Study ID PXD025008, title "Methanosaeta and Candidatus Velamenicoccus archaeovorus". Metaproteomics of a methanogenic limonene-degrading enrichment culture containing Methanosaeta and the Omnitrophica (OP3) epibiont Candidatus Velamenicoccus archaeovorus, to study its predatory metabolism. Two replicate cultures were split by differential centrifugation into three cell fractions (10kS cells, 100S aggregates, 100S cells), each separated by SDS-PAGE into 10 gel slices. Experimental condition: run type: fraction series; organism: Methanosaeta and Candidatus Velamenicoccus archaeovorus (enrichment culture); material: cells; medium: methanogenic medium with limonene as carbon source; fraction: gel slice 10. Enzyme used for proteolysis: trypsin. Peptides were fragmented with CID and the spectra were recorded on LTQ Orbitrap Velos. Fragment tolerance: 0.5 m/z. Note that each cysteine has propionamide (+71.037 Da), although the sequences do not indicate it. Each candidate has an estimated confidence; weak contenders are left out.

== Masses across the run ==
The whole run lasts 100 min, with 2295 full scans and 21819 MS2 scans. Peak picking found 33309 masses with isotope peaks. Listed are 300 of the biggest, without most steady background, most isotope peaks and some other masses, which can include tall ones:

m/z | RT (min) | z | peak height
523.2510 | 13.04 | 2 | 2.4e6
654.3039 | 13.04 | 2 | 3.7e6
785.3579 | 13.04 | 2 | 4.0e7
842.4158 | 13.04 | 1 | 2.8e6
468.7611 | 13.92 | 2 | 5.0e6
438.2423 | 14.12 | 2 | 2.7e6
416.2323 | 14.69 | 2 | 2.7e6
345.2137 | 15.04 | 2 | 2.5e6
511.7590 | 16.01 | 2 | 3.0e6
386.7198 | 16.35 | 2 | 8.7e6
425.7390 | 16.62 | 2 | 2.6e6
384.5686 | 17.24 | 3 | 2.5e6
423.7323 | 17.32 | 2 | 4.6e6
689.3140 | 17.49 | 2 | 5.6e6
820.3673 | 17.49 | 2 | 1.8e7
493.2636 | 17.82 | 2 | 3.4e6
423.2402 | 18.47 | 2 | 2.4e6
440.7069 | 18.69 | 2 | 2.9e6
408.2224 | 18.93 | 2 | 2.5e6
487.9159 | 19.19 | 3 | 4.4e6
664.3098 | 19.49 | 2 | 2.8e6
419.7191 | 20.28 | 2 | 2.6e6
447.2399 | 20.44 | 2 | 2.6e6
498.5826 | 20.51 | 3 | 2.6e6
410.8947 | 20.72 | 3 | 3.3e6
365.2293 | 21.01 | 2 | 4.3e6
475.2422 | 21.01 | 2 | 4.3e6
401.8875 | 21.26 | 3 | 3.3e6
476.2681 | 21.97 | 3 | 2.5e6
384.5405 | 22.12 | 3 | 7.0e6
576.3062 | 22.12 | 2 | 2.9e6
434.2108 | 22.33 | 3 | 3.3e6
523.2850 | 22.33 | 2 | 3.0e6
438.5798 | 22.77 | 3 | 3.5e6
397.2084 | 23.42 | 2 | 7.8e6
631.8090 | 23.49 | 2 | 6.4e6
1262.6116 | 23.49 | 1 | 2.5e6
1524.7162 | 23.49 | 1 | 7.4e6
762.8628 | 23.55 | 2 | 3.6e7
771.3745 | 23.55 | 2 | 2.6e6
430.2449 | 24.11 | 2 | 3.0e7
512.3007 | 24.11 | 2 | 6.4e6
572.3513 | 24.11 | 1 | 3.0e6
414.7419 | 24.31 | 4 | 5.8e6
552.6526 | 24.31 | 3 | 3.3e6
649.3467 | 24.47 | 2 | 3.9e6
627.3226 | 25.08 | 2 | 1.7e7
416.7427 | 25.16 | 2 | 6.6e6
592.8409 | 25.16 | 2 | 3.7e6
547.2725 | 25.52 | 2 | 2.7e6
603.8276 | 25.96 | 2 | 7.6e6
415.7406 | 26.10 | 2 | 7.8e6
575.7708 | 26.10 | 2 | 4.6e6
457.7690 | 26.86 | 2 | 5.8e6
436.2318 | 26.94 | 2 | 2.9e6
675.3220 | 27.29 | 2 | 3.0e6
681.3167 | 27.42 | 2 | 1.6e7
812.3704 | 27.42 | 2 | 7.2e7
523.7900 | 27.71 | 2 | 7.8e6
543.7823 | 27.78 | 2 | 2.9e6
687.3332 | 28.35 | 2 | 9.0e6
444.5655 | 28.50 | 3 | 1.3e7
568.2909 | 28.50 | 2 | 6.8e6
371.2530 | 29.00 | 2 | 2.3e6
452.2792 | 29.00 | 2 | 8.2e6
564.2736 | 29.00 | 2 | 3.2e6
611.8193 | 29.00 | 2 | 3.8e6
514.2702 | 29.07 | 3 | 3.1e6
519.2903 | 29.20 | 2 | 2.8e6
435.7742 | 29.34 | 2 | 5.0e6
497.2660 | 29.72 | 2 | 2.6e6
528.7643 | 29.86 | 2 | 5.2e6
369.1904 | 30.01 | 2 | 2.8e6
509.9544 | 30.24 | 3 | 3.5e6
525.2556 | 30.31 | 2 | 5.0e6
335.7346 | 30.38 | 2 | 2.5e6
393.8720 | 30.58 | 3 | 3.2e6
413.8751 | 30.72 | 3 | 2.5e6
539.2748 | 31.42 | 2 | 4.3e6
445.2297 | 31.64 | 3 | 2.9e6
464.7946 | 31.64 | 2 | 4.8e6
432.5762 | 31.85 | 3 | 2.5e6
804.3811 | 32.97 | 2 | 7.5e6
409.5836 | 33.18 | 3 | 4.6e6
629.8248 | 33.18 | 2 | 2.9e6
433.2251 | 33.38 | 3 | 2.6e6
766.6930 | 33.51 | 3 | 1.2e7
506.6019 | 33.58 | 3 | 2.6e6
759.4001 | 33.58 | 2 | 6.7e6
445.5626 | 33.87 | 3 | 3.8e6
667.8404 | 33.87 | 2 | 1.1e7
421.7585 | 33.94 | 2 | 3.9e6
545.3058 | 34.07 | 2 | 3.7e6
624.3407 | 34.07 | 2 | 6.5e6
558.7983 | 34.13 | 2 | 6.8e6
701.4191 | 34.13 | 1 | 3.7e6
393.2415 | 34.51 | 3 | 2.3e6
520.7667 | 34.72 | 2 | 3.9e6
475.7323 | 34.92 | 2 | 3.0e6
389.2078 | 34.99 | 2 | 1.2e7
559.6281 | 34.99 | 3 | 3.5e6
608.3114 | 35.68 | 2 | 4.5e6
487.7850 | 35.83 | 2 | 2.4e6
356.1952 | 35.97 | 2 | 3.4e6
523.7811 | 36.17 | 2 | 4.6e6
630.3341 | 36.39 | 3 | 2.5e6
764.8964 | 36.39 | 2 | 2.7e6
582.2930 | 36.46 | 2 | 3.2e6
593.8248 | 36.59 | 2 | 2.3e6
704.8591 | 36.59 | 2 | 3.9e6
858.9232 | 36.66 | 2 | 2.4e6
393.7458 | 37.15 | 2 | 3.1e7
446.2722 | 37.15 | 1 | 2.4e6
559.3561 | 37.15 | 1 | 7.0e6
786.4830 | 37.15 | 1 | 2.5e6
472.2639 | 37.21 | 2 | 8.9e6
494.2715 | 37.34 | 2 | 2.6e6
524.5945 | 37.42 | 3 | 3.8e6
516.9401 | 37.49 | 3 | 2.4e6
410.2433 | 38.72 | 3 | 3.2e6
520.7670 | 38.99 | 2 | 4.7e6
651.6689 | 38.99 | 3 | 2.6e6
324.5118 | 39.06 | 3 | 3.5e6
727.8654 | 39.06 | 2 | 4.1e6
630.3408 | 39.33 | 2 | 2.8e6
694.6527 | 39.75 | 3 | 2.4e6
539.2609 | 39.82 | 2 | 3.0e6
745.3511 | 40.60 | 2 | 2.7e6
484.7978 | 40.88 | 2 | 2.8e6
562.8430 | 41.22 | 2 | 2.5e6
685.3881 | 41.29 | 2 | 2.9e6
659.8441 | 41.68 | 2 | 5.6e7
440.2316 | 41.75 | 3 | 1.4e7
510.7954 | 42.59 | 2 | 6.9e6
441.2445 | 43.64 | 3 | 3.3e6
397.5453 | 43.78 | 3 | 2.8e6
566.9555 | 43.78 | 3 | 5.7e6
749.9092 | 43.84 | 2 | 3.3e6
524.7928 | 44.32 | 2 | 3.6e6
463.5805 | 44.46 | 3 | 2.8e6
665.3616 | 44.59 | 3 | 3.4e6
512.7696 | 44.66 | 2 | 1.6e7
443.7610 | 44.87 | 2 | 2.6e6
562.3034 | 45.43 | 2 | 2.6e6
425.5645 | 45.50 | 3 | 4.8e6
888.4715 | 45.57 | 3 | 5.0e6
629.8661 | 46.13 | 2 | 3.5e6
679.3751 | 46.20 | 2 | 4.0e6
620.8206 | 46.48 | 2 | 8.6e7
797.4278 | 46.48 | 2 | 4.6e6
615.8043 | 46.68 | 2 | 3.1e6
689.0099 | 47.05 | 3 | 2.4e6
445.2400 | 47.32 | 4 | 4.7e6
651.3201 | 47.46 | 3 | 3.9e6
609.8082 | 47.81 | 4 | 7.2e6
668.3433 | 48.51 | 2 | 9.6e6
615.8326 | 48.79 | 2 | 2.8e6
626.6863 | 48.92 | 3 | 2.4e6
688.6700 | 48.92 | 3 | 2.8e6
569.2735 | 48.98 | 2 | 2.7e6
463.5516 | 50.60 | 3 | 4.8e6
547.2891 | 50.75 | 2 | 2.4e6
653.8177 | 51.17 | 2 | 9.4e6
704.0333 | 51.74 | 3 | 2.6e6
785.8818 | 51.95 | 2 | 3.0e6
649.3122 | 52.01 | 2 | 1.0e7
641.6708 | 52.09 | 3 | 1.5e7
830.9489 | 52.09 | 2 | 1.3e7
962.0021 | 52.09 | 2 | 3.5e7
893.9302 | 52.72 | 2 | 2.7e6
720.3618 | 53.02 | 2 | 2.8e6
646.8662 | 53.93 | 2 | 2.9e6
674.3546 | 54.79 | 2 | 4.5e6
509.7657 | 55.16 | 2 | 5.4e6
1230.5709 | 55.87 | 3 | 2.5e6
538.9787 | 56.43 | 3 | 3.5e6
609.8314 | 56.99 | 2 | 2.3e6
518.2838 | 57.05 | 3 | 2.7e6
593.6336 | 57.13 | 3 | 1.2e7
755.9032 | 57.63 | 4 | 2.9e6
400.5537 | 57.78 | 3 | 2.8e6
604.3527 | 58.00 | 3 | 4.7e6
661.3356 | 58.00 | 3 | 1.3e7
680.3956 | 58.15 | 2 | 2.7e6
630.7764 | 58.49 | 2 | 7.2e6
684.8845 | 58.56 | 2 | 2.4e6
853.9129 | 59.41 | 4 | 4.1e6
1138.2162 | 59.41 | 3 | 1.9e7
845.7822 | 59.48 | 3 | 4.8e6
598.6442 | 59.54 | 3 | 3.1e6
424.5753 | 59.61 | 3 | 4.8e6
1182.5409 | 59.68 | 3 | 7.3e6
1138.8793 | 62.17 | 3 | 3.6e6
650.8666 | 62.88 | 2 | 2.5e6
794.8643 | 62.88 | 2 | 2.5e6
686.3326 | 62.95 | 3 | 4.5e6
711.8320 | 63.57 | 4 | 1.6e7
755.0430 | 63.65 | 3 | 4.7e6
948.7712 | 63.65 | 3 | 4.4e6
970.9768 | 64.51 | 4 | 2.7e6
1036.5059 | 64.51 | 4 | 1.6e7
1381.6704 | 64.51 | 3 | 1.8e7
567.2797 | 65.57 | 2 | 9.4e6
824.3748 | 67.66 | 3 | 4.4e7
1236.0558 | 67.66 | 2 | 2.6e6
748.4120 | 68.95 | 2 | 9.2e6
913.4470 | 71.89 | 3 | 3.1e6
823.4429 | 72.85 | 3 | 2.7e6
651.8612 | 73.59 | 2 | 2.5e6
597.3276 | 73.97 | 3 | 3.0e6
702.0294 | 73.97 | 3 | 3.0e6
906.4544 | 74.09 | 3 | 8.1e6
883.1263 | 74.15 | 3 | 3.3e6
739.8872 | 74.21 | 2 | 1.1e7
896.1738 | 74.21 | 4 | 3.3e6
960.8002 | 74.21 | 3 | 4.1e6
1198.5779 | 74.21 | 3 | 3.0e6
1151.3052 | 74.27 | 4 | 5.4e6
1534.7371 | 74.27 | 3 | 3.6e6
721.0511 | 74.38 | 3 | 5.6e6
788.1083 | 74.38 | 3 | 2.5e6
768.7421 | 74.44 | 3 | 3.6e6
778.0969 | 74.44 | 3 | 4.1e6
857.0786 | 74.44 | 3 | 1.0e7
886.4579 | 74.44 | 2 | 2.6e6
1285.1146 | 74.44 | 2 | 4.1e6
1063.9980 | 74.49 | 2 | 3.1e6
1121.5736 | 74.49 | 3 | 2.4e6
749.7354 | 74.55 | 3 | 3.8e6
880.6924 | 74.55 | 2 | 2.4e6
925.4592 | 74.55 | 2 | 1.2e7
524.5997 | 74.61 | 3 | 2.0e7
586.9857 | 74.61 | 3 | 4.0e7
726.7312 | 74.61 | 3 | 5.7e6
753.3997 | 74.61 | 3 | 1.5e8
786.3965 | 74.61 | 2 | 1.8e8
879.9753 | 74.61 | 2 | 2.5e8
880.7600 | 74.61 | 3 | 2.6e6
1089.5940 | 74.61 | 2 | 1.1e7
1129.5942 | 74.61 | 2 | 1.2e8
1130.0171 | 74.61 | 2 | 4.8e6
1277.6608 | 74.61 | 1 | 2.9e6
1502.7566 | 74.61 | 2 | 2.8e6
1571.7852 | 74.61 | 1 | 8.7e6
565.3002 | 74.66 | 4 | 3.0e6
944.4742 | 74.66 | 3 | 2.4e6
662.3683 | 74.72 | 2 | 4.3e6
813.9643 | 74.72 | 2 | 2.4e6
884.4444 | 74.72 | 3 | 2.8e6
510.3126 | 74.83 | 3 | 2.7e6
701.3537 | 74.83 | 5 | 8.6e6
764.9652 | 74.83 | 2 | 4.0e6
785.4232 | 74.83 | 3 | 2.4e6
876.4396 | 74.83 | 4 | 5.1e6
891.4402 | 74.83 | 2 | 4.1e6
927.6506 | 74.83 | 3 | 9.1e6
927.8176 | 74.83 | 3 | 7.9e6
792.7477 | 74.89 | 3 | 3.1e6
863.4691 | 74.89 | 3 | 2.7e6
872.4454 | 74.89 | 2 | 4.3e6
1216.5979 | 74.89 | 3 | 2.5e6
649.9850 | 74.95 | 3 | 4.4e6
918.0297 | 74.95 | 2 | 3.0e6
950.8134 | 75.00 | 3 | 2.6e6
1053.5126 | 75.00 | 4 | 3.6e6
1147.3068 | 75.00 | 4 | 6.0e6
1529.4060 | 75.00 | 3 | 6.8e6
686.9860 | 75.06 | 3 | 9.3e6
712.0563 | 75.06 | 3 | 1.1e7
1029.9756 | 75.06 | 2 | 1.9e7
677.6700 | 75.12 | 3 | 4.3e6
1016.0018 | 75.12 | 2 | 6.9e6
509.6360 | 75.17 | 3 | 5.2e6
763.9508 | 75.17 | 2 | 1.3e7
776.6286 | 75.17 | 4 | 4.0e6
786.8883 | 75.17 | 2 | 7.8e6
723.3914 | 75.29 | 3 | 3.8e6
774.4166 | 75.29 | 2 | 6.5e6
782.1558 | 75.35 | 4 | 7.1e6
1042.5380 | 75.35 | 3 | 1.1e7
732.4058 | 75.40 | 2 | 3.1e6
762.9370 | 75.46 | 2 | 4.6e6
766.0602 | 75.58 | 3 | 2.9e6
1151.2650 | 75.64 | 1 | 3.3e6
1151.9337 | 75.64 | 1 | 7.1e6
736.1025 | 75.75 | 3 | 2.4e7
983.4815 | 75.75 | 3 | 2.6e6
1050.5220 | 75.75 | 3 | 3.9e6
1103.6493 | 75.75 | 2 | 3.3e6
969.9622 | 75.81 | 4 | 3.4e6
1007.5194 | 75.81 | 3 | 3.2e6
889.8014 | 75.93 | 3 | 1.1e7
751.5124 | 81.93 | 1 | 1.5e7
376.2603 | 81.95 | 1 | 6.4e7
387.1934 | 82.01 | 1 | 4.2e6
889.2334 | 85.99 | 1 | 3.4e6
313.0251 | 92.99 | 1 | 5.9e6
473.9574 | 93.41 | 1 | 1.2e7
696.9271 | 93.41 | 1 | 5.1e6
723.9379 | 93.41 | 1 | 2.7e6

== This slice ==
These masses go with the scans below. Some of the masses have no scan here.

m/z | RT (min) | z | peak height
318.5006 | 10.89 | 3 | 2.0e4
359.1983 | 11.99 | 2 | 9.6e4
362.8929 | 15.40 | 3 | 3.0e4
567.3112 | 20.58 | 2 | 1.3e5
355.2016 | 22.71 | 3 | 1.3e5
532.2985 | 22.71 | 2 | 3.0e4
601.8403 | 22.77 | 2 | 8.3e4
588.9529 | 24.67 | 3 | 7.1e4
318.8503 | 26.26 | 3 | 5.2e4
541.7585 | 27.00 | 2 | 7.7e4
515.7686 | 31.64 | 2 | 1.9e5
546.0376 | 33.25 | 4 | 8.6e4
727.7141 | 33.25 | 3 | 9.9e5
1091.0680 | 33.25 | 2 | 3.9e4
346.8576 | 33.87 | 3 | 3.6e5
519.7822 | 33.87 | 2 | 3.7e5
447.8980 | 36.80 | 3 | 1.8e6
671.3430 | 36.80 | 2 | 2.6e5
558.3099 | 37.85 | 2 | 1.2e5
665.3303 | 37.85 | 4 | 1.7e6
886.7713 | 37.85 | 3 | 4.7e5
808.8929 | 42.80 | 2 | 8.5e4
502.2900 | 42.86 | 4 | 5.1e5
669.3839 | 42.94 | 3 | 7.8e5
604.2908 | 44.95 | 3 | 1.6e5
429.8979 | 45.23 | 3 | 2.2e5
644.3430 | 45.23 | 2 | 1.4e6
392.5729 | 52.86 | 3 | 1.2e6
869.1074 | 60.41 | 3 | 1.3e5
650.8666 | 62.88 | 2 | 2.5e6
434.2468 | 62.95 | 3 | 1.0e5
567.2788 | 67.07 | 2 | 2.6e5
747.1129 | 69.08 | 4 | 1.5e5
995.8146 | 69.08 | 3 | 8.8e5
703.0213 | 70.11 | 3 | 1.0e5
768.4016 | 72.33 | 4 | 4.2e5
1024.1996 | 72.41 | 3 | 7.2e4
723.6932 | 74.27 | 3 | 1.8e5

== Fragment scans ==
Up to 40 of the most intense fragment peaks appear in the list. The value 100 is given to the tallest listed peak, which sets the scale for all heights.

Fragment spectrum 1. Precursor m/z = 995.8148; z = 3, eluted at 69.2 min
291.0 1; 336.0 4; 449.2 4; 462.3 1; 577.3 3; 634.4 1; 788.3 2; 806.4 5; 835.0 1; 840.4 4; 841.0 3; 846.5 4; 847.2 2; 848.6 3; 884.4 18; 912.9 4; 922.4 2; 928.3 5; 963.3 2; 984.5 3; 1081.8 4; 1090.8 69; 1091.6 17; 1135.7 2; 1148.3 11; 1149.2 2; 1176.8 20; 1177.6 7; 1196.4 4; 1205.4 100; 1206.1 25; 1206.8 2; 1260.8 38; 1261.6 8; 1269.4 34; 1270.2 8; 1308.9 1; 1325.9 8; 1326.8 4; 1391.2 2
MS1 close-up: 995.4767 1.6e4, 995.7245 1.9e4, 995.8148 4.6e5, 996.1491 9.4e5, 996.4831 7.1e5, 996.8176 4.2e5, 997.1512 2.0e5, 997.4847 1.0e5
What each peak is: 462.3 is y4, 848.6 is y16++, 912.9 is y18++, 963.3 is y19++, 1090.8 is y22++, 1148.3 is y23++, 1176.8 is y24++, 1269.4 is y26++, 846.5 is y26+++, 1325.9 is y27++, 336.0 is b3, 449.2 is b4, 634.4 is b6, 806.4 is b8, 788.3 is b8-H2O, 884.4 is y27+++ or y17++, 1205.4 is y25++ or b25++
Best match: GFMIQGGDPTGTGAGGVSIFGKPFEDEVSK
Confidence in the match: very strong, 99%
Could also be: n/a

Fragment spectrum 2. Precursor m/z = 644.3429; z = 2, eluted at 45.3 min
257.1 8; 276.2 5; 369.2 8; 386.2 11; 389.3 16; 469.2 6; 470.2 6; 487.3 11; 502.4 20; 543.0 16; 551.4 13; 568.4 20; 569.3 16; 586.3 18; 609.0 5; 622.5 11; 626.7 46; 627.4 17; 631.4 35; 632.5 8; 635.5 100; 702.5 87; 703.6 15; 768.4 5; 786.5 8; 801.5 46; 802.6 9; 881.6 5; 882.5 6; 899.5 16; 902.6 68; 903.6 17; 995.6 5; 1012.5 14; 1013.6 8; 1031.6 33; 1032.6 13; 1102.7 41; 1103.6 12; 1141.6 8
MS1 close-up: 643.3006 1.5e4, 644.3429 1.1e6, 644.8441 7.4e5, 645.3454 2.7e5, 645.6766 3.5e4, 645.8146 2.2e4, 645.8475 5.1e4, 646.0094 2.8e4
What each peak is: 276.2 is y2, 389.3 is y3, 502.4 is y4, 631.4 is y5, 702.5 is y6, 801.5 is y7, 902.6 is y8, 1031.6 is y9, 1102.7 is y10, 609.0 is y11++, 257.1 is b3, 386.2 is b4, 487.3 is b5, 586.3 is b6, 786.5 is b8, 899.5 is b9, 1012.5 is b10, 1141.6 is b11, 543.0 is y10-H2O++, 369.2 is b4-NH3, 469.2 is b5-H2O, 568.4 is b6-H2O, 768.4 is b8-H2O, 881.6 is b9-H2O, 882.5 is b9-NH3, 995.6 is b10-NH3, 635.5 is precursor-H2O++, 632.5 is y5 13C, 703.6 is y6 13C, 802.6 is y7 13C, 903.6 is y8 13C, 1032.6 is y9 13C, 1103.6 is y10 13C
Best match: ANAETVAEIIEK
Confidence in the match: very strong, 99%
Could also be: n/a

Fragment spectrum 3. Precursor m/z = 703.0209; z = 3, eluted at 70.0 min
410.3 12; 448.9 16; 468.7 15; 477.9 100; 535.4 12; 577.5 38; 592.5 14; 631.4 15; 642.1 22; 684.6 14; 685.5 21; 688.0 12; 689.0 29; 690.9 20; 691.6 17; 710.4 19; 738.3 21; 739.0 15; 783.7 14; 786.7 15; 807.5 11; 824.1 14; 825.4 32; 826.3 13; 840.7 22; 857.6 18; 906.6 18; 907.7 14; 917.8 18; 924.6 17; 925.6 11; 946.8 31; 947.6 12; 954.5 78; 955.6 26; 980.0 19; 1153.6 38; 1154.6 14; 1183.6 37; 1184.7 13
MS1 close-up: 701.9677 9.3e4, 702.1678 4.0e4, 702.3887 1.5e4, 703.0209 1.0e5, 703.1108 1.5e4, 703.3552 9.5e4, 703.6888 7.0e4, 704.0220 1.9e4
What each peak is: 710.4 is y6, 857.6 is y7, 954.5 is y8, 477.9 is y8++, 535.4 is y9++, 1183.6 is y11, 592.5 is y11++, 642.1 is y12++, 783.7 is y14++, 840.7 is y16++, 825.4 is b8, 924.6 is b9, 1153.6 is b12, 577.5 is b12++, 410.3 is b4-H2O, 807.5 is b8-H2O, 906.6 is b9-H2O, 826.3 is b8 13C, 955.6 is y8 13C, 1154.6 is b12 13C, 1184.7 is y11 13C
Best match: EKGIGGPWVGGDPFTSDIFK
Confidence in the match: very strong, 99%
Could also be: n/a

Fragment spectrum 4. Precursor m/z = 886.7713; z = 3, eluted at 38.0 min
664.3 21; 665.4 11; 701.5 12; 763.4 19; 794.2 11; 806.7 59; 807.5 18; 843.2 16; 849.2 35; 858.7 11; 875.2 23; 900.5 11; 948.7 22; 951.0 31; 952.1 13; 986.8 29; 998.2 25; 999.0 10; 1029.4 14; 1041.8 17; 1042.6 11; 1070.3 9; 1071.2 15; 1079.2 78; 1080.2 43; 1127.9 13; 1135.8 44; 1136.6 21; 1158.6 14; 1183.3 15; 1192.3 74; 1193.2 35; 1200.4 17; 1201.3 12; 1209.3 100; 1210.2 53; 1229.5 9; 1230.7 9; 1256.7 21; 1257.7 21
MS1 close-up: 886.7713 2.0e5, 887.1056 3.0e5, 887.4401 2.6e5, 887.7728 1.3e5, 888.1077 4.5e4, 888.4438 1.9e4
What each peak is: 664.3 is y6, 763.4 is y7, 900.5 is y8, 1029.4 is y9, 1158.6 is y10, 1229.5 is y11, 701.5 is y13++, 794.2 is y15++, 858.7 is y16++, 951.0 is y18++, 986.8 is y19++, 1079.2 is y21++, 1135.8 is y22++, 1209.3 is y23++, 849.2 is y24+++, 1257.7 is b12, 948.7 is b18++, 998.2 is b19++, 1127.9 is b22++, 1192.3 is b23++, 1256.7 is b24++, 1183.3 is b23-H2O++, 806.7 is y23+++ or b16-H2O++, 665.4 is y6 13C
Best match: IQFLGQAGQKGETAAEEHVSTAEEK
Confidence in the match: very strong, 99%
Could also be: n/a

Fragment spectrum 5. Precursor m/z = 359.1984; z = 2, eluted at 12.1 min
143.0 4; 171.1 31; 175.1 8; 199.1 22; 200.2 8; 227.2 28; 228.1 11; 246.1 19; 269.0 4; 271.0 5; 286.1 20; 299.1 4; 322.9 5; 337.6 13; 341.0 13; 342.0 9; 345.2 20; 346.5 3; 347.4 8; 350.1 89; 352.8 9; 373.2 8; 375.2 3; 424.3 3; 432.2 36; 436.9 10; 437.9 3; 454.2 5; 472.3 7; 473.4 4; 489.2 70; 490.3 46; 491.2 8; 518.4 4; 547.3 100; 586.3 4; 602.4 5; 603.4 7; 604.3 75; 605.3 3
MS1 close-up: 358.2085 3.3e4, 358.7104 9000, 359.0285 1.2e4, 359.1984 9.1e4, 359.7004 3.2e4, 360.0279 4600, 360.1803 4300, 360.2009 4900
What each peak is: 175.1 is y1, 246.1 is y2, 345.2 is y3, 432.2 is y4, 547.3 is y5, 604.3 is y6, 171.1 is b2, 286.1 is b3, 373.2 is b4, 472.3 is b5, 586.3 is y6-H2O, 454.2 is b5-H2O, 143.0 is a2, 350.1 is precursor-H2O++, 605.3 is y6 13C
Best match: LGDSVAR
Confidence in the match: very strong, 99%
Could also be: n/a

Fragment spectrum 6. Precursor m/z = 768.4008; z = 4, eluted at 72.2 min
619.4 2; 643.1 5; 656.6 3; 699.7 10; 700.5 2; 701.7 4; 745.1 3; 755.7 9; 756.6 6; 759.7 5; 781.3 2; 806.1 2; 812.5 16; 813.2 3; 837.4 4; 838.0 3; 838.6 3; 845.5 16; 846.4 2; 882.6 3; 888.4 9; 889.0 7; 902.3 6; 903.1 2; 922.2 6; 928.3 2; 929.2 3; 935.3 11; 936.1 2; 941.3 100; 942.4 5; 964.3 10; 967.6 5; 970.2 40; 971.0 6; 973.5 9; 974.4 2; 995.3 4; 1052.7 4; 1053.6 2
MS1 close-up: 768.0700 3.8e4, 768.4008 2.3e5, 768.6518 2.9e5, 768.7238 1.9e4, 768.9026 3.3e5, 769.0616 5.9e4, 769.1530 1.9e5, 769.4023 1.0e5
What each peak is: 656.6 is y6, 1052.7 is y18++, 812.5 is y21+++, 845.5 is y22+++, 888.4 is y23+++, 941.3 is y25+++, 970.2 is y26+++, 699.7 is b13++ or y12++
Best match: YSGTEVTTKDGEEYLIVREEDILAIVK
Confidence in the match: very strong, 99%
Could also be: n/a

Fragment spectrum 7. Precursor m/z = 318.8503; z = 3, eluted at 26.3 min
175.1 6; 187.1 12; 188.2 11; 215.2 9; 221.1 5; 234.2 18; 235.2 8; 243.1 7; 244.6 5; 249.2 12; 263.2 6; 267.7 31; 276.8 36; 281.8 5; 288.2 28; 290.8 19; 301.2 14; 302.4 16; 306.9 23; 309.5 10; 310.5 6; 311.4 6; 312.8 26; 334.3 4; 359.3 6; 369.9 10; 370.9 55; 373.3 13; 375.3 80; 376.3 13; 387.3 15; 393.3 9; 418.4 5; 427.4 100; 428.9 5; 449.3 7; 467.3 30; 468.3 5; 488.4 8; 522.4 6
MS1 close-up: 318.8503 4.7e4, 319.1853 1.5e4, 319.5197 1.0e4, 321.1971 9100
What each peak is: 175.1 is y1, 288.2 is y2, 375.3 is y3, 488.4 is y4, 302.4 is y5++, 370.9 is y6++, 427.4 is y7++, 215.2 is b2, 467.3 is b4, 234.2 is b4++, 290.8 is b5++, 449.3 is b4-H2O, 187.1 is a2, 376.3 is y3 13C, 468.3 is b4 13C
Best match: TLHDISLR
Confidence in the match: very strong, 99%
Could also be: n/a

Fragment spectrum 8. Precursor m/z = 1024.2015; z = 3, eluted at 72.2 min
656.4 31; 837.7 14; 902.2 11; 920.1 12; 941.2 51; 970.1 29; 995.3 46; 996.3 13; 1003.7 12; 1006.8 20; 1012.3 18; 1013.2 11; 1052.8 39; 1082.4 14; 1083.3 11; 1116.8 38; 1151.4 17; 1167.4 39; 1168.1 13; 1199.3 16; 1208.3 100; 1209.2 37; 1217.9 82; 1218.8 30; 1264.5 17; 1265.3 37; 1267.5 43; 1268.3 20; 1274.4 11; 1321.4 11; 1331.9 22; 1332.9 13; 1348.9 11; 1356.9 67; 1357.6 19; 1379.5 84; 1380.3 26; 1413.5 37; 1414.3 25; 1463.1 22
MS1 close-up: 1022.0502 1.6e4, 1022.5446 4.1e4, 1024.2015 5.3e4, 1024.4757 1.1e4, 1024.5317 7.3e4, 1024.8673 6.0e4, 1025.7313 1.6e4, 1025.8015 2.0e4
Same neutral mass as scan 6, at another charge and at about the same time. The peaks in common include scan 6's y6, y18++ and y25+++.
What each peak is: 656.4 is y6, 902.2 is y15++, 995.3 is y17++, 1052.8 is y18++, 1116.8 is y19++, 1167.4 is y20++, 1217.9 is y21++, 1267.5 is y22++, 1331.9 is y23++, 941.2 is y25+++, 1082.4 is b10, 1208.3 is b21++, 1264.5 is b22++, 1321.4 is b23++, 1356.9 is b24++, 1413.5 is b25++, 1463.1 is b26++, 1199.3 is b21-H2O++, 837.7 is y14++ or b15++, 1083.3 is b10 13C
Best match: YSGTEVTTKDGEEYLIVREEDILAIVK
Confidence in the match: very strong, 99%
Could also be: n/a

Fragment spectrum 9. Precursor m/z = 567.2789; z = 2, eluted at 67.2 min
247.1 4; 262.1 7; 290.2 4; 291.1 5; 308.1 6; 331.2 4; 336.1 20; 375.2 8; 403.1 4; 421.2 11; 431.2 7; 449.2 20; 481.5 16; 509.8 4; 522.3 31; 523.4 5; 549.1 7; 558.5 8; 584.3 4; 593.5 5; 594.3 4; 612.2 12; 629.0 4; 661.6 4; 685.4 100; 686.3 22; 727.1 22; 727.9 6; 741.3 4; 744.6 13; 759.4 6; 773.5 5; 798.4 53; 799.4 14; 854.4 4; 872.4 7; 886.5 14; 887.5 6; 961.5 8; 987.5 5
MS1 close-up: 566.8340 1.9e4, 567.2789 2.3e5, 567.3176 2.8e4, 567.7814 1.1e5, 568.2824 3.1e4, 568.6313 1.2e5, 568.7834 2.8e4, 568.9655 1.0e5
What each peak is: 262.1 is y2, 375.2 is y3, 522.3 is y4, 685.4 is y5, 798.4 is y6, 961.5 is y7, 481.5 is y7++, 509.8 is y8++, 336.1 is b3, 449.2 is b4, 612.2 is b5, 759.4 is b6, 872.4 is b7, 987.5 is b8, 431.2 is b4-H2O, 741.3 is b6-H2O, 854.4 is b7-H2O, 308.1 is a3, 421.2 is a4, 584.3 is a5, 523.4 is y4 13C, 686.3 is y5 13C, 799.4 is y6 13C
Best match: DGYLYFLDK
Confidence in the match: very strong, 99%
Could also be: n/a

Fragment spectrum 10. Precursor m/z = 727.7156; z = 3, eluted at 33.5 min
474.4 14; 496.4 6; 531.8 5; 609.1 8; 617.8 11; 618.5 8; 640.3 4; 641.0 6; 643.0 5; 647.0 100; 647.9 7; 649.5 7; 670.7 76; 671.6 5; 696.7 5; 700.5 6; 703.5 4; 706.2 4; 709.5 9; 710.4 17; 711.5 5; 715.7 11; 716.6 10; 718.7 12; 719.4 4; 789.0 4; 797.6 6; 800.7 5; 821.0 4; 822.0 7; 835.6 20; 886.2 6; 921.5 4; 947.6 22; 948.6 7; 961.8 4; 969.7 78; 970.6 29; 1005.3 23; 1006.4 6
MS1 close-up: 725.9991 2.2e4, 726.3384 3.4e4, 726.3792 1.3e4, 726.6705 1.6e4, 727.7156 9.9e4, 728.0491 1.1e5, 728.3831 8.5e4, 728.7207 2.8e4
What each peak is: 947.6 is y9, 474.4 is y9++, 821.0 is y16++, 969.7 is y19++, 647.0 is y19+++, 1005.3 is y20++, 670.7 is y20+++, 617.8 is b13++, 715.7 is b15++, 797.6 is b16++, 948.6 is y9 13C
Best match: TAAPAETGQHAAQPVYGTVLAK
Confidence in the match: strong, 90%
Could also be: n/a

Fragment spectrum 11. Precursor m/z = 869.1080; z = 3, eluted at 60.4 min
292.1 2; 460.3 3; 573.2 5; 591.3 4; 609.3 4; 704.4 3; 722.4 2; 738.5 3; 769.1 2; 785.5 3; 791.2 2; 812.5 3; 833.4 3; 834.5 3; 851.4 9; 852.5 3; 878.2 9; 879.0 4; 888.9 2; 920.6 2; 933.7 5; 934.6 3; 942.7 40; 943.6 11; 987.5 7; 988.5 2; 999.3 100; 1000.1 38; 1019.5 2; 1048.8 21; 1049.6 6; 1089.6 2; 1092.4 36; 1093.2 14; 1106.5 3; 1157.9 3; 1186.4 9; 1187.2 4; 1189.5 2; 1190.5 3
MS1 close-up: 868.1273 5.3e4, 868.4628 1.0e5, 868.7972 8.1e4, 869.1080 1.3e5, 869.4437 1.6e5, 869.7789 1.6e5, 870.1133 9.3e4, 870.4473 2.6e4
What each peak is: 878.2 is y16++, 942.7 is y17++, 999.3 is y18++, 1048.8 is y19++, 1092.4 is y20++, 1157.9 is y21++, 1186.4 is y22++, 292.1 is b3, 609.3 is b6, 722.4 is b7, 851.4 is b8, 1106.5 is b11, 591.3 is b6-H2O, 704.4 is b7-H2O, 833.4 is b8-H2O, 852.5 is b8 13C
Best match: SFGMSVIEPGTTAVQLPTKEDLER
Confidence in the match: strong, 90%
Could also be: n/a

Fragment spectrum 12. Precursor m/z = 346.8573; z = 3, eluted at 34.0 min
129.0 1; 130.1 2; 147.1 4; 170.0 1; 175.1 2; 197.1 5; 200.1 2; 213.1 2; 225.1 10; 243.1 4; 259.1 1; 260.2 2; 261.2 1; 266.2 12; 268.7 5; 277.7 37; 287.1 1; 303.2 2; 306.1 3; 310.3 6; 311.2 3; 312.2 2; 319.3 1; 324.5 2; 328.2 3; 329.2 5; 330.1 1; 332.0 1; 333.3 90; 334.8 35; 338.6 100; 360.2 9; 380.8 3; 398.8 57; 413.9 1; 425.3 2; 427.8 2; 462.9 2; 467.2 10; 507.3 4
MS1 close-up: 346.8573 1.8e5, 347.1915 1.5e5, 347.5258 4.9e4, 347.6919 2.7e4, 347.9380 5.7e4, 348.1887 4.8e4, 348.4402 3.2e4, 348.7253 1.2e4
What each peak is: 213.1 is y3++, 277.7 is y4++, 398.8 is y6++, 266.2 is y6+++, 225.1 is b2-H2O, 467.2 is b4-H2O, 328.2 is a3
Best match: ELLEEIHR
Confidence in the match: strong, 95%
Could also be: n/a

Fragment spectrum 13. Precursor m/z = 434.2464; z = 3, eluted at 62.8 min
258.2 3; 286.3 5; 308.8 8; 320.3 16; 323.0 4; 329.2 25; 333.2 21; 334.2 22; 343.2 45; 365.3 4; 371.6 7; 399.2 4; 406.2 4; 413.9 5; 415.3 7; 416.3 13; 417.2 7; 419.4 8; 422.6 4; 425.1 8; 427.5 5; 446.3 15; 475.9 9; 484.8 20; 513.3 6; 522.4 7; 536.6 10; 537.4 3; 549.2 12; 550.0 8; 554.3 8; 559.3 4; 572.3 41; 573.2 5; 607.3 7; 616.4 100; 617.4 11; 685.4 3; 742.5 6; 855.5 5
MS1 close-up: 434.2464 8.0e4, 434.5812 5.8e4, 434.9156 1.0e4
What each peak is: 333.2 is y3, 446.3 is y4, 559.3 is y5, 616.4 is y6, 308.8 is y6++, 365.3 is y7++, 416.3 is y8++, 522.4 is y10++, 572.3 is b5, 685.4 is b6, 343.2 is b6++, 742.5 is b7, 855.5 is b8, 484.8 is b9++, 554.3 is b5-H2O, 334.2 is b6-H2O++, 419.4 is b8-H2O++, 475.9 is b9-H2O++, 329.2 is a3, 573.2 is b5 13C, 617.4 is y6 13C
Best match: AWVNTLGLLGEK
Confidence in the match: very strong, 99%
Could also be: n/a

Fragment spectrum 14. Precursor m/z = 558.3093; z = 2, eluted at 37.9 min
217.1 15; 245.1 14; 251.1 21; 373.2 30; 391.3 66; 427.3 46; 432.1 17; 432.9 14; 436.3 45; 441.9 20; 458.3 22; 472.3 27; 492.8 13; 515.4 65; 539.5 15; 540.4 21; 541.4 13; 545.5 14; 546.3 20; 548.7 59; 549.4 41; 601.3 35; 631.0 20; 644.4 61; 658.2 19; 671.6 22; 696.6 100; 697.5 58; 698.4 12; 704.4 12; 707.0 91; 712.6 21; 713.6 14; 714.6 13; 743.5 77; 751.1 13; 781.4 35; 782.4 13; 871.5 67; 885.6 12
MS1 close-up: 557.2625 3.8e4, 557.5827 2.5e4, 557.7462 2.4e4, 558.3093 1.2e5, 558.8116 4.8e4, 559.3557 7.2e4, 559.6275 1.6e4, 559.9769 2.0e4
What each peak is: 458.3 is y4, 515.4 is y5, 644.4 is y6, 743.5 is y7, 871.5 is y8, 436.3 is y8++, 492.8 is y9++, 245.1 is b2, 373.2 is b3, 472.3 is b4, 601.3 is b5, 658.2 is b6, 217.1 is a2, 549.4 is precursor-H2O++
Best match: MLQVEGPTLK
Confidence in the match: very strong, 99%
Could also be: n/a

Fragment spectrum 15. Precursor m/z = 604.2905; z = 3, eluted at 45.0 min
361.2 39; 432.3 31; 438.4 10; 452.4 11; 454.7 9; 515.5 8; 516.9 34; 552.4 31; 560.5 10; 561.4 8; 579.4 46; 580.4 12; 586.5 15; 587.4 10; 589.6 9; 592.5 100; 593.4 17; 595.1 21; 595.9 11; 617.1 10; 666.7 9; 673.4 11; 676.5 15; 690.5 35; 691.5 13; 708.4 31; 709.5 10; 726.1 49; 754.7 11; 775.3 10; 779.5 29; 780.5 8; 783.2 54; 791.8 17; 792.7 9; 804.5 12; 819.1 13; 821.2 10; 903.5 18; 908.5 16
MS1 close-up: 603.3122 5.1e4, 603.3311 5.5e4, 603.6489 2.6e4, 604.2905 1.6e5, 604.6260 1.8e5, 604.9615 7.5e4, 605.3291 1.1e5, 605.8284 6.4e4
What each peak is: 361.2 is y3, 432.3 is y4, 579.4 is y5, 708.4 is y6, 779.5 is y7, 908.5 is y8, 454.7 is y8++, 821.2 is y15++, 804.5 is b8, 903.5 is b9, 452.4 is b9++, 516.9 is b10++, 552.4 is b11++, 617.1 is b12++, 690.5 is b13++, 726.1 is b14++, 754.7 is b15++, 819.1 is b16++, 580.4 is y5 13C, 709.5 is y6 13C, 780.5 is y7 13C
Best match: AVKFEDGGVEAEFAGER
Confidence in the match: very strong, 99%
Could also be: n/a

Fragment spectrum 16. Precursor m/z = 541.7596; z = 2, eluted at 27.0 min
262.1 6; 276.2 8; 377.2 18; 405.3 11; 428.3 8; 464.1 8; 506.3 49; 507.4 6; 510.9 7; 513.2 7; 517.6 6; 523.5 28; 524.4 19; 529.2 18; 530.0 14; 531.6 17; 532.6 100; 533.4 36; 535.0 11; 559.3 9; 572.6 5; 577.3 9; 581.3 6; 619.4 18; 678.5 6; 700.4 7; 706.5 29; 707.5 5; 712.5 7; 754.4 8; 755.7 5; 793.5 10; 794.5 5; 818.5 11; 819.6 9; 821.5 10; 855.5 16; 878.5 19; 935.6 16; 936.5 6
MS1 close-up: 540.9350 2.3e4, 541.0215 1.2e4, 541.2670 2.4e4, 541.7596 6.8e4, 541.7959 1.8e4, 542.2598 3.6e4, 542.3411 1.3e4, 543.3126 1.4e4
What each peak is: 276.2 is y2, 405.3 is y3, 506.3 is y4, 619.4 is y5, 706.5 is y6, 821.5 is y7, 878.5 is y8, 935.6 is y9, 262.1 is b3, 377.2 is b4, 464.1 is b5, 577.3 is b6, 678.5 is b7, 559.3 is b6-H2O, 532.6 is precursor-H2O++, 507.4 is y4 13C, 707.5 is y6 13C, 936.5 is y9 13C
Best match: FGGDSITETR
Confidence in the match: very strong, 99%
Could also be: n/a

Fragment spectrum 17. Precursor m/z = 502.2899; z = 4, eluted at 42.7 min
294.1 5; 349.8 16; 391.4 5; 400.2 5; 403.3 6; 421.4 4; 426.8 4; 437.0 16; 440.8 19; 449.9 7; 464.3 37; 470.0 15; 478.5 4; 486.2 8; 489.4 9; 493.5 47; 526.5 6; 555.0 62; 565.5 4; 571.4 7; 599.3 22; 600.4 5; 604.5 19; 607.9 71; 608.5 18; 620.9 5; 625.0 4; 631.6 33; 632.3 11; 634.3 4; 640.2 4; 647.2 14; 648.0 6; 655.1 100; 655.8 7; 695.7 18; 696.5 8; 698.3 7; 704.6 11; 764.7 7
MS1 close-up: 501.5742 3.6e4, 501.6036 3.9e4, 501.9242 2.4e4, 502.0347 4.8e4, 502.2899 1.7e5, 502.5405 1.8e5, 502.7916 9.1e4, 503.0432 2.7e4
What each peak is: 526.5 is y10++, 555.0 is y11++, 604.5 is y12++, 655.1 is y13++, 437.0 is y13+++, 704.6 is y14++, 486.2 is b4, 599.3 is b5, 698.3 is b6, 349.8 is b6++, 478.5 is b9++, 631.6 is b12++, 440.8 is b13+++ or b8-H2O++, 600.4 is b5 13C
Best match: KNDQIVTVGGIHGTIINVK
Confidence in the match: very strong, 99%
Could also be: n/a

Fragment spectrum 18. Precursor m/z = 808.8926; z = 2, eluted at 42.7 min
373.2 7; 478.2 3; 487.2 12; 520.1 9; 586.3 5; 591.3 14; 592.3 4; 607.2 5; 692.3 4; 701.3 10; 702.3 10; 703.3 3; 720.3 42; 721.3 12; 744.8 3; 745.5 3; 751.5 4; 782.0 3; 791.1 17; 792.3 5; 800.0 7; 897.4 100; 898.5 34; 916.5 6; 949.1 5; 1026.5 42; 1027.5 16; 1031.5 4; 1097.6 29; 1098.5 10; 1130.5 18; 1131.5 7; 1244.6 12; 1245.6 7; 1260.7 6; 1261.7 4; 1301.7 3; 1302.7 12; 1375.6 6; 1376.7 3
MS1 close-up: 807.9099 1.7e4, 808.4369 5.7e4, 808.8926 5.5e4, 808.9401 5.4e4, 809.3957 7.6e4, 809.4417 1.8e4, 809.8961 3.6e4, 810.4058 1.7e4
What each peak is: 373.2 is y3, 487.2 is y4, 586.3 is y5, 701.3 is y6, 897.4 is y8, 1026.5 is y9, 1097.6 is y10, 1260.7 is y11, 1375.6 is y12, 744.8 is y13++, 520.1 is b5, 591.3 is b6, 720.3 is b7, 916.5 is b9, 1031.5 is b10, 1130.5 is b11, 1244.6 is b12, 702.3 is b7-H2O, 692.3 is a7, 800.0 is precursor-H2O++, 592.3 is b6 13C, 721.3 is b7 13C, 898.5 is y8 13C, 1027.5 is y9 13C, 1098.5 is y10 13C, 1131.5 is b11 13C, 1245.6 is b12 13C, 1261.7 is y11 13C, 1376.7 is y12 13C
Best match: GAIDYAEPVDVNPEK
Confidence in the match: very strong, 99%
Could also be: n/a

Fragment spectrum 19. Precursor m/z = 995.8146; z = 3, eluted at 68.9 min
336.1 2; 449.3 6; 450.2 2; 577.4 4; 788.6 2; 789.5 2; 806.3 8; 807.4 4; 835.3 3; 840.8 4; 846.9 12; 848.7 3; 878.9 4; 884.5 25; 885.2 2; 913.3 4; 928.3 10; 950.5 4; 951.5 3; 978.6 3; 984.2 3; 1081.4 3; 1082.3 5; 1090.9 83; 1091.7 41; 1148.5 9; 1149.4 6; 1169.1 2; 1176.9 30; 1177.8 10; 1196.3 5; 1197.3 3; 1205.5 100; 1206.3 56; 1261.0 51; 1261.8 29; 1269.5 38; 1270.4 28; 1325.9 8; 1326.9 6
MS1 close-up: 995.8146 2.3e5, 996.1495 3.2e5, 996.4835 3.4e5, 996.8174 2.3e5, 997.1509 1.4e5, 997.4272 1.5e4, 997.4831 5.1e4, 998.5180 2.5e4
The same precursor as scan 1 and at about the same time. Recurring here: that scan's b4, b8, y16++, y22++, y23++, y24++, y26++ and y27++.
What each peak is: 950.5 is y8, 848.7 is y16++, 1090.9 is y22++, 1148.5 is y23++, 1176.9 is y24++, 1269.5 is y26++, 1325.9 is y27++, 336.1 is b3, 449.3 is b4, 806.3 is b8, 835.3 is y7-H2O, 789.5 is b8-NH3, 1205.5 is y25++ or b25++, 450.2 is b4 13C, 807.4 is b8 13C, 951.5 is y8 13C
Best match: GFMIQGGDPTGTGAGGVSIFGKPFEDEVSK
Confidence in the match: strong, 90%
Could also be: n/a

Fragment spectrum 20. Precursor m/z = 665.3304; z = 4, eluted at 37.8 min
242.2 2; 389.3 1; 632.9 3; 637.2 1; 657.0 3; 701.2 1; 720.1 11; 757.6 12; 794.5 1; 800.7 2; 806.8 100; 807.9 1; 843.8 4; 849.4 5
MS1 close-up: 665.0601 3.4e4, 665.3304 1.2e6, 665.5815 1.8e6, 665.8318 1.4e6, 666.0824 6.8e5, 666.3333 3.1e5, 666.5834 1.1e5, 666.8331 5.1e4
What each peak is: 720.1 is y21+++, 242.2 is b2, 389.3 is b3, 632.9 is b18+++, 757.6 is y22+++ or y14-NH3++, 806.8 is y23+++ or b16-H2O++
Best match: IQFLGQAGQKGETAAEEHVSTAEEK
Confidence in the match: strong, 90%
Could also be: n/a

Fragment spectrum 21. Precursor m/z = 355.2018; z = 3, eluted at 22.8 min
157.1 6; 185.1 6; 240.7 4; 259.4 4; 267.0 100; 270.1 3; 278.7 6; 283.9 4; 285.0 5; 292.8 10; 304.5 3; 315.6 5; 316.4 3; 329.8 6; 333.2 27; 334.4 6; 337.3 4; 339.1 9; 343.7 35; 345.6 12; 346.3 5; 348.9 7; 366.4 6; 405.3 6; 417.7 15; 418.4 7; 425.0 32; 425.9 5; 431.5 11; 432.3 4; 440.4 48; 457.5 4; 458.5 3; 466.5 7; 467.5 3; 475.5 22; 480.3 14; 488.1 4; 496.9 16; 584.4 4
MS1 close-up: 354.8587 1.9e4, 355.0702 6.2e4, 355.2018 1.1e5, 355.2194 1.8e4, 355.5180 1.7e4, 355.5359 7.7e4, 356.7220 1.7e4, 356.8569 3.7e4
What each peak is: 333.2 is y3, 480.3 is y4, 240.7 is y4++, 440.4 is y7++, 496.9 is y8++, 185.1 is b2, 584.4 is b5, 292.8 is b5++, 366.4 is b6++, 431.5 is y7-H2O++
Best match: ALRNEFSVK
Confidence in the match: very strong, 98%
Could also be: n/a

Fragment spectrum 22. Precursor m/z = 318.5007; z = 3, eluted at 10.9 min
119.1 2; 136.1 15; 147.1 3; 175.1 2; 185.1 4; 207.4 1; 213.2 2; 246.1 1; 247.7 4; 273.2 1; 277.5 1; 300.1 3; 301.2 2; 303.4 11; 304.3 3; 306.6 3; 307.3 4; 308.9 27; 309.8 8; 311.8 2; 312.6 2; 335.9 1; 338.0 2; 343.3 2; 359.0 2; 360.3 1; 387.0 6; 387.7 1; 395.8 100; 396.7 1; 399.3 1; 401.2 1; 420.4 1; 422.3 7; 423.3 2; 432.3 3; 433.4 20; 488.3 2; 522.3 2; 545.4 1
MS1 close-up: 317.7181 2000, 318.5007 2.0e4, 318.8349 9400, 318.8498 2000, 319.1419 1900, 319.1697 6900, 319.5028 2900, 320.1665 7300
What each peak is: 303.4 is y2, 432.3 is y3, 308.9 is y5++, 395.8 is y6++, 136.1 is imm Y
Best match: YCAIEKR
Confidence in the match: very strong, 99%
Could also be: n/a

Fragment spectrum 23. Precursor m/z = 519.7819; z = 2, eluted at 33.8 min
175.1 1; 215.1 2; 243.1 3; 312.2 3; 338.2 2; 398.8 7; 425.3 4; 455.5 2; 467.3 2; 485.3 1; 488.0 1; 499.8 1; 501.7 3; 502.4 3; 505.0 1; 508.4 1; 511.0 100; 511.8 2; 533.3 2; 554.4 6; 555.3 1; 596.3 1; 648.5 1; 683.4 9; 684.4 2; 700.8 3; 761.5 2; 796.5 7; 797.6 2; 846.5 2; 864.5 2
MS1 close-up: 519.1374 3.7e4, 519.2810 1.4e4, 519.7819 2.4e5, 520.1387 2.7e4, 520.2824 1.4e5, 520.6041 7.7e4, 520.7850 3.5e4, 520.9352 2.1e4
What each peak is: 312.2 is y2, 425.3 is y3, 554.4 is y4, 683.4 is y5, 796.5 is y6, 398.8 is y6++, 455.5 is y7++, 243.1 is b2, 485.3 is b4, 864.5 is b7, 338.2 is b3-H2O, 467.3 is b4-H2O, 596.3 is b5-H2O, 846.5 is b7-H2O, 215.1 is a2, 511.0 is precursor-H2O++, 555.3 is y4 13C, 684.4 is y5 13C, 797.6 is y6 13C
Best match: ELLEEIHR
Confidence in the match: very strong, 99%
Could also be: n/a

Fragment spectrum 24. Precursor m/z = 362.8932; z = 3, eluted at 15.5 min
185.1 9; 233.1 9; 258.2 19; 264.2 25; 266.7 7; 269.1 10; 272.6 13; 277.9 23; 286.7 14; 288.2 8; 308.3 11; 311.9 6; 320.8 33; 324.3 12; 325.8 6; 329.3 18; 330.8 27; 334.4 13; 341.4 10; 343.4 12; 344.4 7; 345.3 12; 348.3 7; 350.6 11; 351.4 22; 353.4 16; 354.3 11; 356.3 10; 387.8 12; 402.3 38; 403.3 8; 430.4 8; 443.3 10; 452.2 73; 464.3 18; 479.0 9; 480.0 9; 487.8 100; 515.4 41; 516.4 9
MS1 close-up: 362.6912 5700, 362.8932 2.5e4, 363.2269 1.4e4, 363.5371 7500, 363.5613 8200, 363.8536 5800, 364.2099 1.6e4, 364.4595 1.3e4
What each peak is: 288.2 is y2, 402.3 is y3, 515.4 is y4, 258.2 is y4++, 286.7 is b5++, 343.4 is b6++, 403.3 is y3 13C, 516.4 is y4 13C
Best match: KKDTVLNIR
Confidence in the match: weak, 45%
Could also be: n/a

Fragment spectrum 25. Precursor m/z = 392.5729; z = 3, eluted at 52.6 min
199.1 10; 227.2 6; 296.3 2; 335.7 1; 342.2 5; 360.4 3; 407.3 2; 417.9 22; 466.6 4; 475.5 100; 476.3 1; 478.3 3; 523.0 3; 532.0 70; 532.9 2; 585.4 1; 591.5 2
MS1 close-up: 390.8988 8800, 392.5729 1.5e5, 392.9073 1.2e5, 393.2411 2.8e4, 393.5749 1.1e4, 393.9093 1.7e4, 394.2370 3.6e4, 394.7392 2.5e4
What each peak is: -
Best match: no peptide assigned

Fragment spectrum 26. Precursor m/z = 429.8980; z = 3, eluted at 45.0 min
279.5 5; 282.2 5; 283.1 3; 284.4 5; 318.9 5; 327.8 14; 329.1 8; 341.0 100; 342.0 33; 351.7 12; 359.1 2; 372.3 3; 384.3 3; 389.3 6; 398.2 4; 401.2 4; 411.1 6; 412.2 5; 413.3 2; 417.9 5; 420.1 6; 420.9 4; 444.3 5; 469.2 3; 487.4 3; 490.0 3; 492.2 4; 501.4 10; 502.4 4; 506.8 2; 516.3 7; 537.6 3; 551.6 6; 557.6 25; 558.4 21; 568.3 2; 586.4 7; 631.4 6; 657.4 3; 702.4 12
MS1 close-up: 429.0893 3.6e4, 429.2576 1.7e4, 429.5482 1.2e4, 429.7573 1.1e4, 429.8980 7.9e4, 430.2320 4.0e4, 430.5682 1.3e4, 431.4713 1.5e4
Same neutral mass as scan 2, in a different charge state and at about the same time. Shared peaks include scan 2's b5, b6, y3, y5 and y6.
What each peak is: 389.3 is y3, 631.4 is y5, 702.4 is y6, 351.7 is y6++, 487.4 is b5, 586.4 is b6, 657.4 is b7, 329.1 is b7++
Best match: ANAETVAEIIEK
Confidence in the match: very strong, 99%
Could also be: n/a

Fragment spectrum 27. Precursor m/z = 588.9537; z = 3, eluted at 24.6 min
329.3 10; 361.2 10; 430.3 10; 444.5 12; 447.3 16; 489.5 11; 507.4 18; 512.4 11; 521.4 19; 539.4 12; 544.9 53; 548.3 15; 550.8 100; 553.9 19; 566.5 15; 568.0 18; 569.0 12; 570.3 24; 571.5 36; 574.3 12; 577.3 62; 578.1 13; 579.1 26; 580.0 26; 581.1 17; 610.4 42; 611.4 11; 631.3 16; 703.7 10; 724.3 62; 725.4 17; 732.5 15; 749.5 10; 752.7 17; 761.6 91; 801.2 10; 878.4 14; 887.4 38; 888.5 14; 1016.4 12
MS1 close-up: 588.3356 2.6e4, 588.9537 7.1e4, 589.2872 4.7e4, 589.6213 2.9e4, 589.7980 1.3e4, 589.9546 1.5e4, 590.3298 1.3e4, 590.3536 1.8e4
What each peak is: 447.3 is y4, 610.4 is y5, 724.3 is y6, 887.4 is y7, 444.5 is y7++, 1016.4 is y8, 761.6 is y12++, 550.8 is y13+++, 749.5 is b6, 878.4 is b7, 521.4 is b8++, 430.3 is y4-NH3, 512.4 is b8-H2O++, 611.4 is y5 13C, 725.4 is y6 13C, 888.5 is y7 13C
Best match: DKDKVYEYNYQATK
Confidence in the match: very strong, 99%
Could also be: n/a

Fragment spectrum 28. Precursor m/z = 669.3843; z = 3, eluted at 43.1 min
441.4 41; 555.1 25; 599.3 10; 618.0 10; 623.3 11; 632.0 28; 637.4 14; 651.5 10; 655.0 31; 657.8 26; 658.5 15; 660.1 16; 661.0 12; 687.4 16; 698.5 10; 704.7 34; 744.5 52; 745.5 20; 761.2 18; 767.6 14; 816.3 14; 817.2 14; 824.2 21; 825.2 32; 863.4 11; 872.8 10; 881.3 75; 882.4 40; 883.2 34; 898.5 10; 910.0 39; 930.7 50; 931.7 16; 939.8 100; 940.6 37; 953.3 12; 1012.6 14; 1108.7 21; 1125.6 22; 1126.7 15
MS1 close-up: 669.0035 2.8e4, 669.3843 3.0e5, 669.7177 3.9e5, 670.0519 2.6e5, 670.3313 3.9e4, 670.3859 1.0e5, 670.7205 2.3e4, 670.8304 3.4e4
The same neutral mass as scan 17, at another charge and at about the same time. The peaks in common include that scan's b5, b6, b12++, y13++ and y14++.
What each peak is: 687.4 is y6, 744.5 is y7, 441.4 is y8++, 1108.7 is y11, 655.0 is y13++, 704.7 is y14++, 761.2 is y15++, 825.2 is y16++, 939.8 is y18++, 599.3 is b5, 698.5 is b6, 898.5 is b8, 1012.6 is b10, 1125.6 is b11, 632.0 is b12++, 767.6 is b15++, 824.2 is b16++, 930.7 is b18++, 651.5 is b13-H2O++, 623.3 is b12-NH3++ or b12-H2O++, 881.3 is b17++ or y8, 745.5 is y7 13C, 1126.7 is b11 13C
Best match: KNDQIVTVGGIHGTIINVK
Confidence in the match: very strong, 99%
Could also be: n/a

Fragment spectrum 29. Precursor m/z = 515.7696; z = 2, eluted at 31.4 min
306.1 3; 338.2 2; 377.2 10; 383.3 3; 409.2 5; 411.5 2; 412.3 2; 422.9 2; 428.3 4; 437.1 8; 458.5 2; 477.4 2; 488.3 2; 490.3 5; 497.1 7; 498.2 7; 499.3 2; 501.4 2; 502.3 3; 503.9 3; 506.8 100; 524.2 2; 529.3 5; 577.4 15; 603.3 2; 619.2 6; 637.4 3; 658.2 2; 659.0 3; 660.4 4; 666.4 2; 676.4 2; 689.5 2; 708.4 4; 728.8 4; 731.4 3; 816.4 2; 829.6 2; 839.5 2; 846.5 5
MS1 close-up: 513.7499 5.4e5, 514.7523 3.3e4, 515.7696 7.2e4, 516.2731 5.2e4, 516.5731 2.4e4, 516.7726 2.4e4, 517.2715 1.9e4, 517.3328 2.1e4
What each peak is: 306.1 is y2, 377.2 is y3, 490.3 is y4, 577.4 is y5, 338.2 is b3-NH3, 437.1 is b4-NH3, 637.4 is b6-NH3, 708.4 is b7-NH3, 839.5 is b8-NH3, 506.8 is precursor-H2O++
Best match: QPEVSIAMR
Confidence in the match: strong, 90%
Could also be: AIDAMTPVGR [very weak, 5%]

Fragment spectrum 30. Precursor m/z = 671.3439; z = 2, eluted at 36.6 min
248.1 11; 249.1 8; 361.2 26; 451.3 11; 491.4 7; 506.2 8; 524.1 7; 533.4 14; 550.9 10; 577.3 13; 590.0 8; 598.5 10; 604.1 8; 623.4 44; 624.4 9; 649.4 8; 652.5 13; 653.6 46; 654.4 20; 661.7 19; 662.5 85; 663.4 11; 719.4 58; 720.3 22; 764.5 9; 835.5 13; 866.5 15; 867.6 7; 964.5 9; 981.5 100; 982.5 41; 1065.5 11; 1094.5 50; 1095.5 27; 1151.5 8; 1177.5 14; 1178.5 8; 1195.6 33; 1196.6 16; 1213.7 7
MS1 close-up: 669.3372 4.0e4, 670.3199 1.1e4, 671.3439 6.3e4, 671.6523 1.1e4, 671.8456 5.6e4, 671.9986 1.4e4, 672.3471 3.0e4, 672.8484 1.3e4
What each peak is: 248.1 is y2, 361.2 is y3, 623.4 is y5, 1065.5 is y9, 533.4 is y9++, 590.0 is y10++, 719.4 is b6, 866.5 is b7, 981.5 is b8, 491.4 is b8++, 1094.5 is b9, 1195.6 is b10, 598.5 is b10++, 835.5 is y7-NH3, 964.5 is b8-NH3, 1177.5 is b10-H2O, 662.5 is precursor-H2O++, 624.4 is y5 13C, 867.6 is b7 13C, 982.5 is b8 13C, 1095.5 is b9 13C, 1196.6 is b10 13C
Best match: YIGRNDFDLTK
Confidence in the match: very strong, 99%
Could also be: n/a

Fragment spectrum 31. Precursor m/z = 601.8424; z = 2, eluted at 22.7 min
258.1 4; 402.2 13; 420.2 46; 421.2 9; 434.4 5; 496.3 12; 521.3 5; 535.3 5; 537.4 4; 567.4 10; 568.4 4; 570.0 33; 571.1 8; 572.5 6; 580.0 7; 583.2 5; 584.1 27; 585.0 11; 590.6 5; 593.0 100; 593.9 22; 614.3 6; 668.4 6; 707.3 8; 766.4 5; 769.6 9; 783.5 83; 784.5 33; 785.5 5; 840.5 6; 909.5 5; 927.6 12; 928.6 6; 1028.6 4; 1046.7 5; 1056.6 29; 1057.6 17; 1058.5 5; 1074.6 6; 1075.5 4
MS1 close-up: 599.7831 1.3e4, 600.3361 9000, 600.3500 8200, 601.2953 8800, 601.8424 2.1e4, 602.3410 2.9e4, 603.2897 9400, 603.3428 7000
What each peak is: 420.2 is y4, 535.3 is y5, 707.3 is y7, 1046.7 is y10, 496.3 is b4, 567.4 is b5, 668.4 is b6, 783.5 is b7, 840.5 is b8, 927.6 is b9, 1056.6 is b10, 258.1 is y2-H2O, 402.2 is y4-H2O, 766.4 is b7-NH3, 909.5 is b9-H2O, 593.0 is precursor-H2O++, 421.2 is y4 13C, 568.4 is b5 13C, 784.5 is b7 13C, 928.6 is b9 13C, 1057.6 is b10 13C
Best match: RILIATDGSEK
Confidence in the match: very strong, 99%
Could also be: n/a

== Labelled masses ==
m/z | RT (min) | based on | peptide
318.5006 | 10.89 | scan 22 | YCAIEKR
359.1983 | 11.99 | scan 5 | LGDSVAR
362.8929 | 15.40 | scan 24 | KKDTVLNIR (only a guess)
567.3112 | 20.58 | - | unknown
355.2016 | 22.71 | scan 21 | ALRNEFSVK
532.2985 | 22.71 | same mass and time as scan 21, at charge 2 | ALRNEFSVK
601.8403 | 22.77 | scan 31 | RILIATDGSEK
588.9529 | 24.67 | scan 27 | DKDKVYEYNYQATK
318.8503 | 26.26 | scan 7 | TLHDISLR
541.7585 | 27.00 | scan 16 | FGGDSITETR
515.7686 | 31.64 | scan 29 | QPEVSIAMR
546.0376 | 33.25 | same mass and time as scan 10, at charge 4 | TAAPAETGQHAAQPVYGTVLAK
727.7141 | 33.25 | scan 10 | TAAPAETGQHAAQPVYGTVLAK
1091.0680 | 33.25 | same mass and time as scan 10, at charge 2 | TAAPAETGQHAAQPVYGTVLAK
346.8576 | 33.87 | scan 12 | ELLEEIHR
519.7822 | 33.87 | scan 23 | ELLEEIHR
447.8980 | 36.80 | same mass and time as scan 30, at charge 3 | YIGRNDFDLTK
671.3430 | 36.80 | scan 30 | YIGRNDFDLTK
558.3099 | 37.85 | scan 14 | MLQVEGPTLK
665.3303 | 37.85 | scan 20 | IQFLGQAGQKGETAAEEHVSTAEEK
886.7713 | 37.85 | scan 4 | IQFLGQAGQKGETAAEEHVSTAEEK
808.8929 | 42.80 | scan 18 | GAIDYAEPVDVNPEK
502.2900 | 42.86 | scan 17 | KNDQIVTVGGIHGTIINVK
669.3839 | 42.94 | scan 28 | KNDQIVTVGGIHGTIINVK
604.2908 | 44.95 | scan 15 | AVKFEDGGVEAEFAGER
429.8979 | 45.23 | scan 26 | ANAETVAEIIEK
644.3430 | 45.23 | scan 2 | ANAETVAEIIEK
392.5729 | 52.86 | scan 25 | unknown
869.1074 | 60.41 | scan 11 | SFGMSVIEPGTTAVQLPTKEDLER
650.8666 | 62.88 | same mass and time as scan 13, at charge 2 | AWVNTLGLLGEK
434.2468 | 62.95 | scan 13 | AWVNTLGLLGEK
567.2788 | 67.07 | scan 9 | DGYLYFLDK
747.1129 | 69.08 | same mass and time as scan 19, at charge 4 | GFMIQGGDPTGTGAGGVSIFGKPFEDEVSK
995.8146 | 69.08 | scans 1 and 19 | GFMIQGGDPTGTGAGGVSIFGKPFEDEVSK
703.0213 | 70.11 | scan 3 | EKGIGGPWVGGDPFTSDIFK
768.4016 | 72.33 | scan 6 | YSGTEVTTKDGEEYLIVREEDILAIVK
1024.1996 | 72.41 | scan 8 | YSGTEVTTKDGEEYLIVREEDILAIVK
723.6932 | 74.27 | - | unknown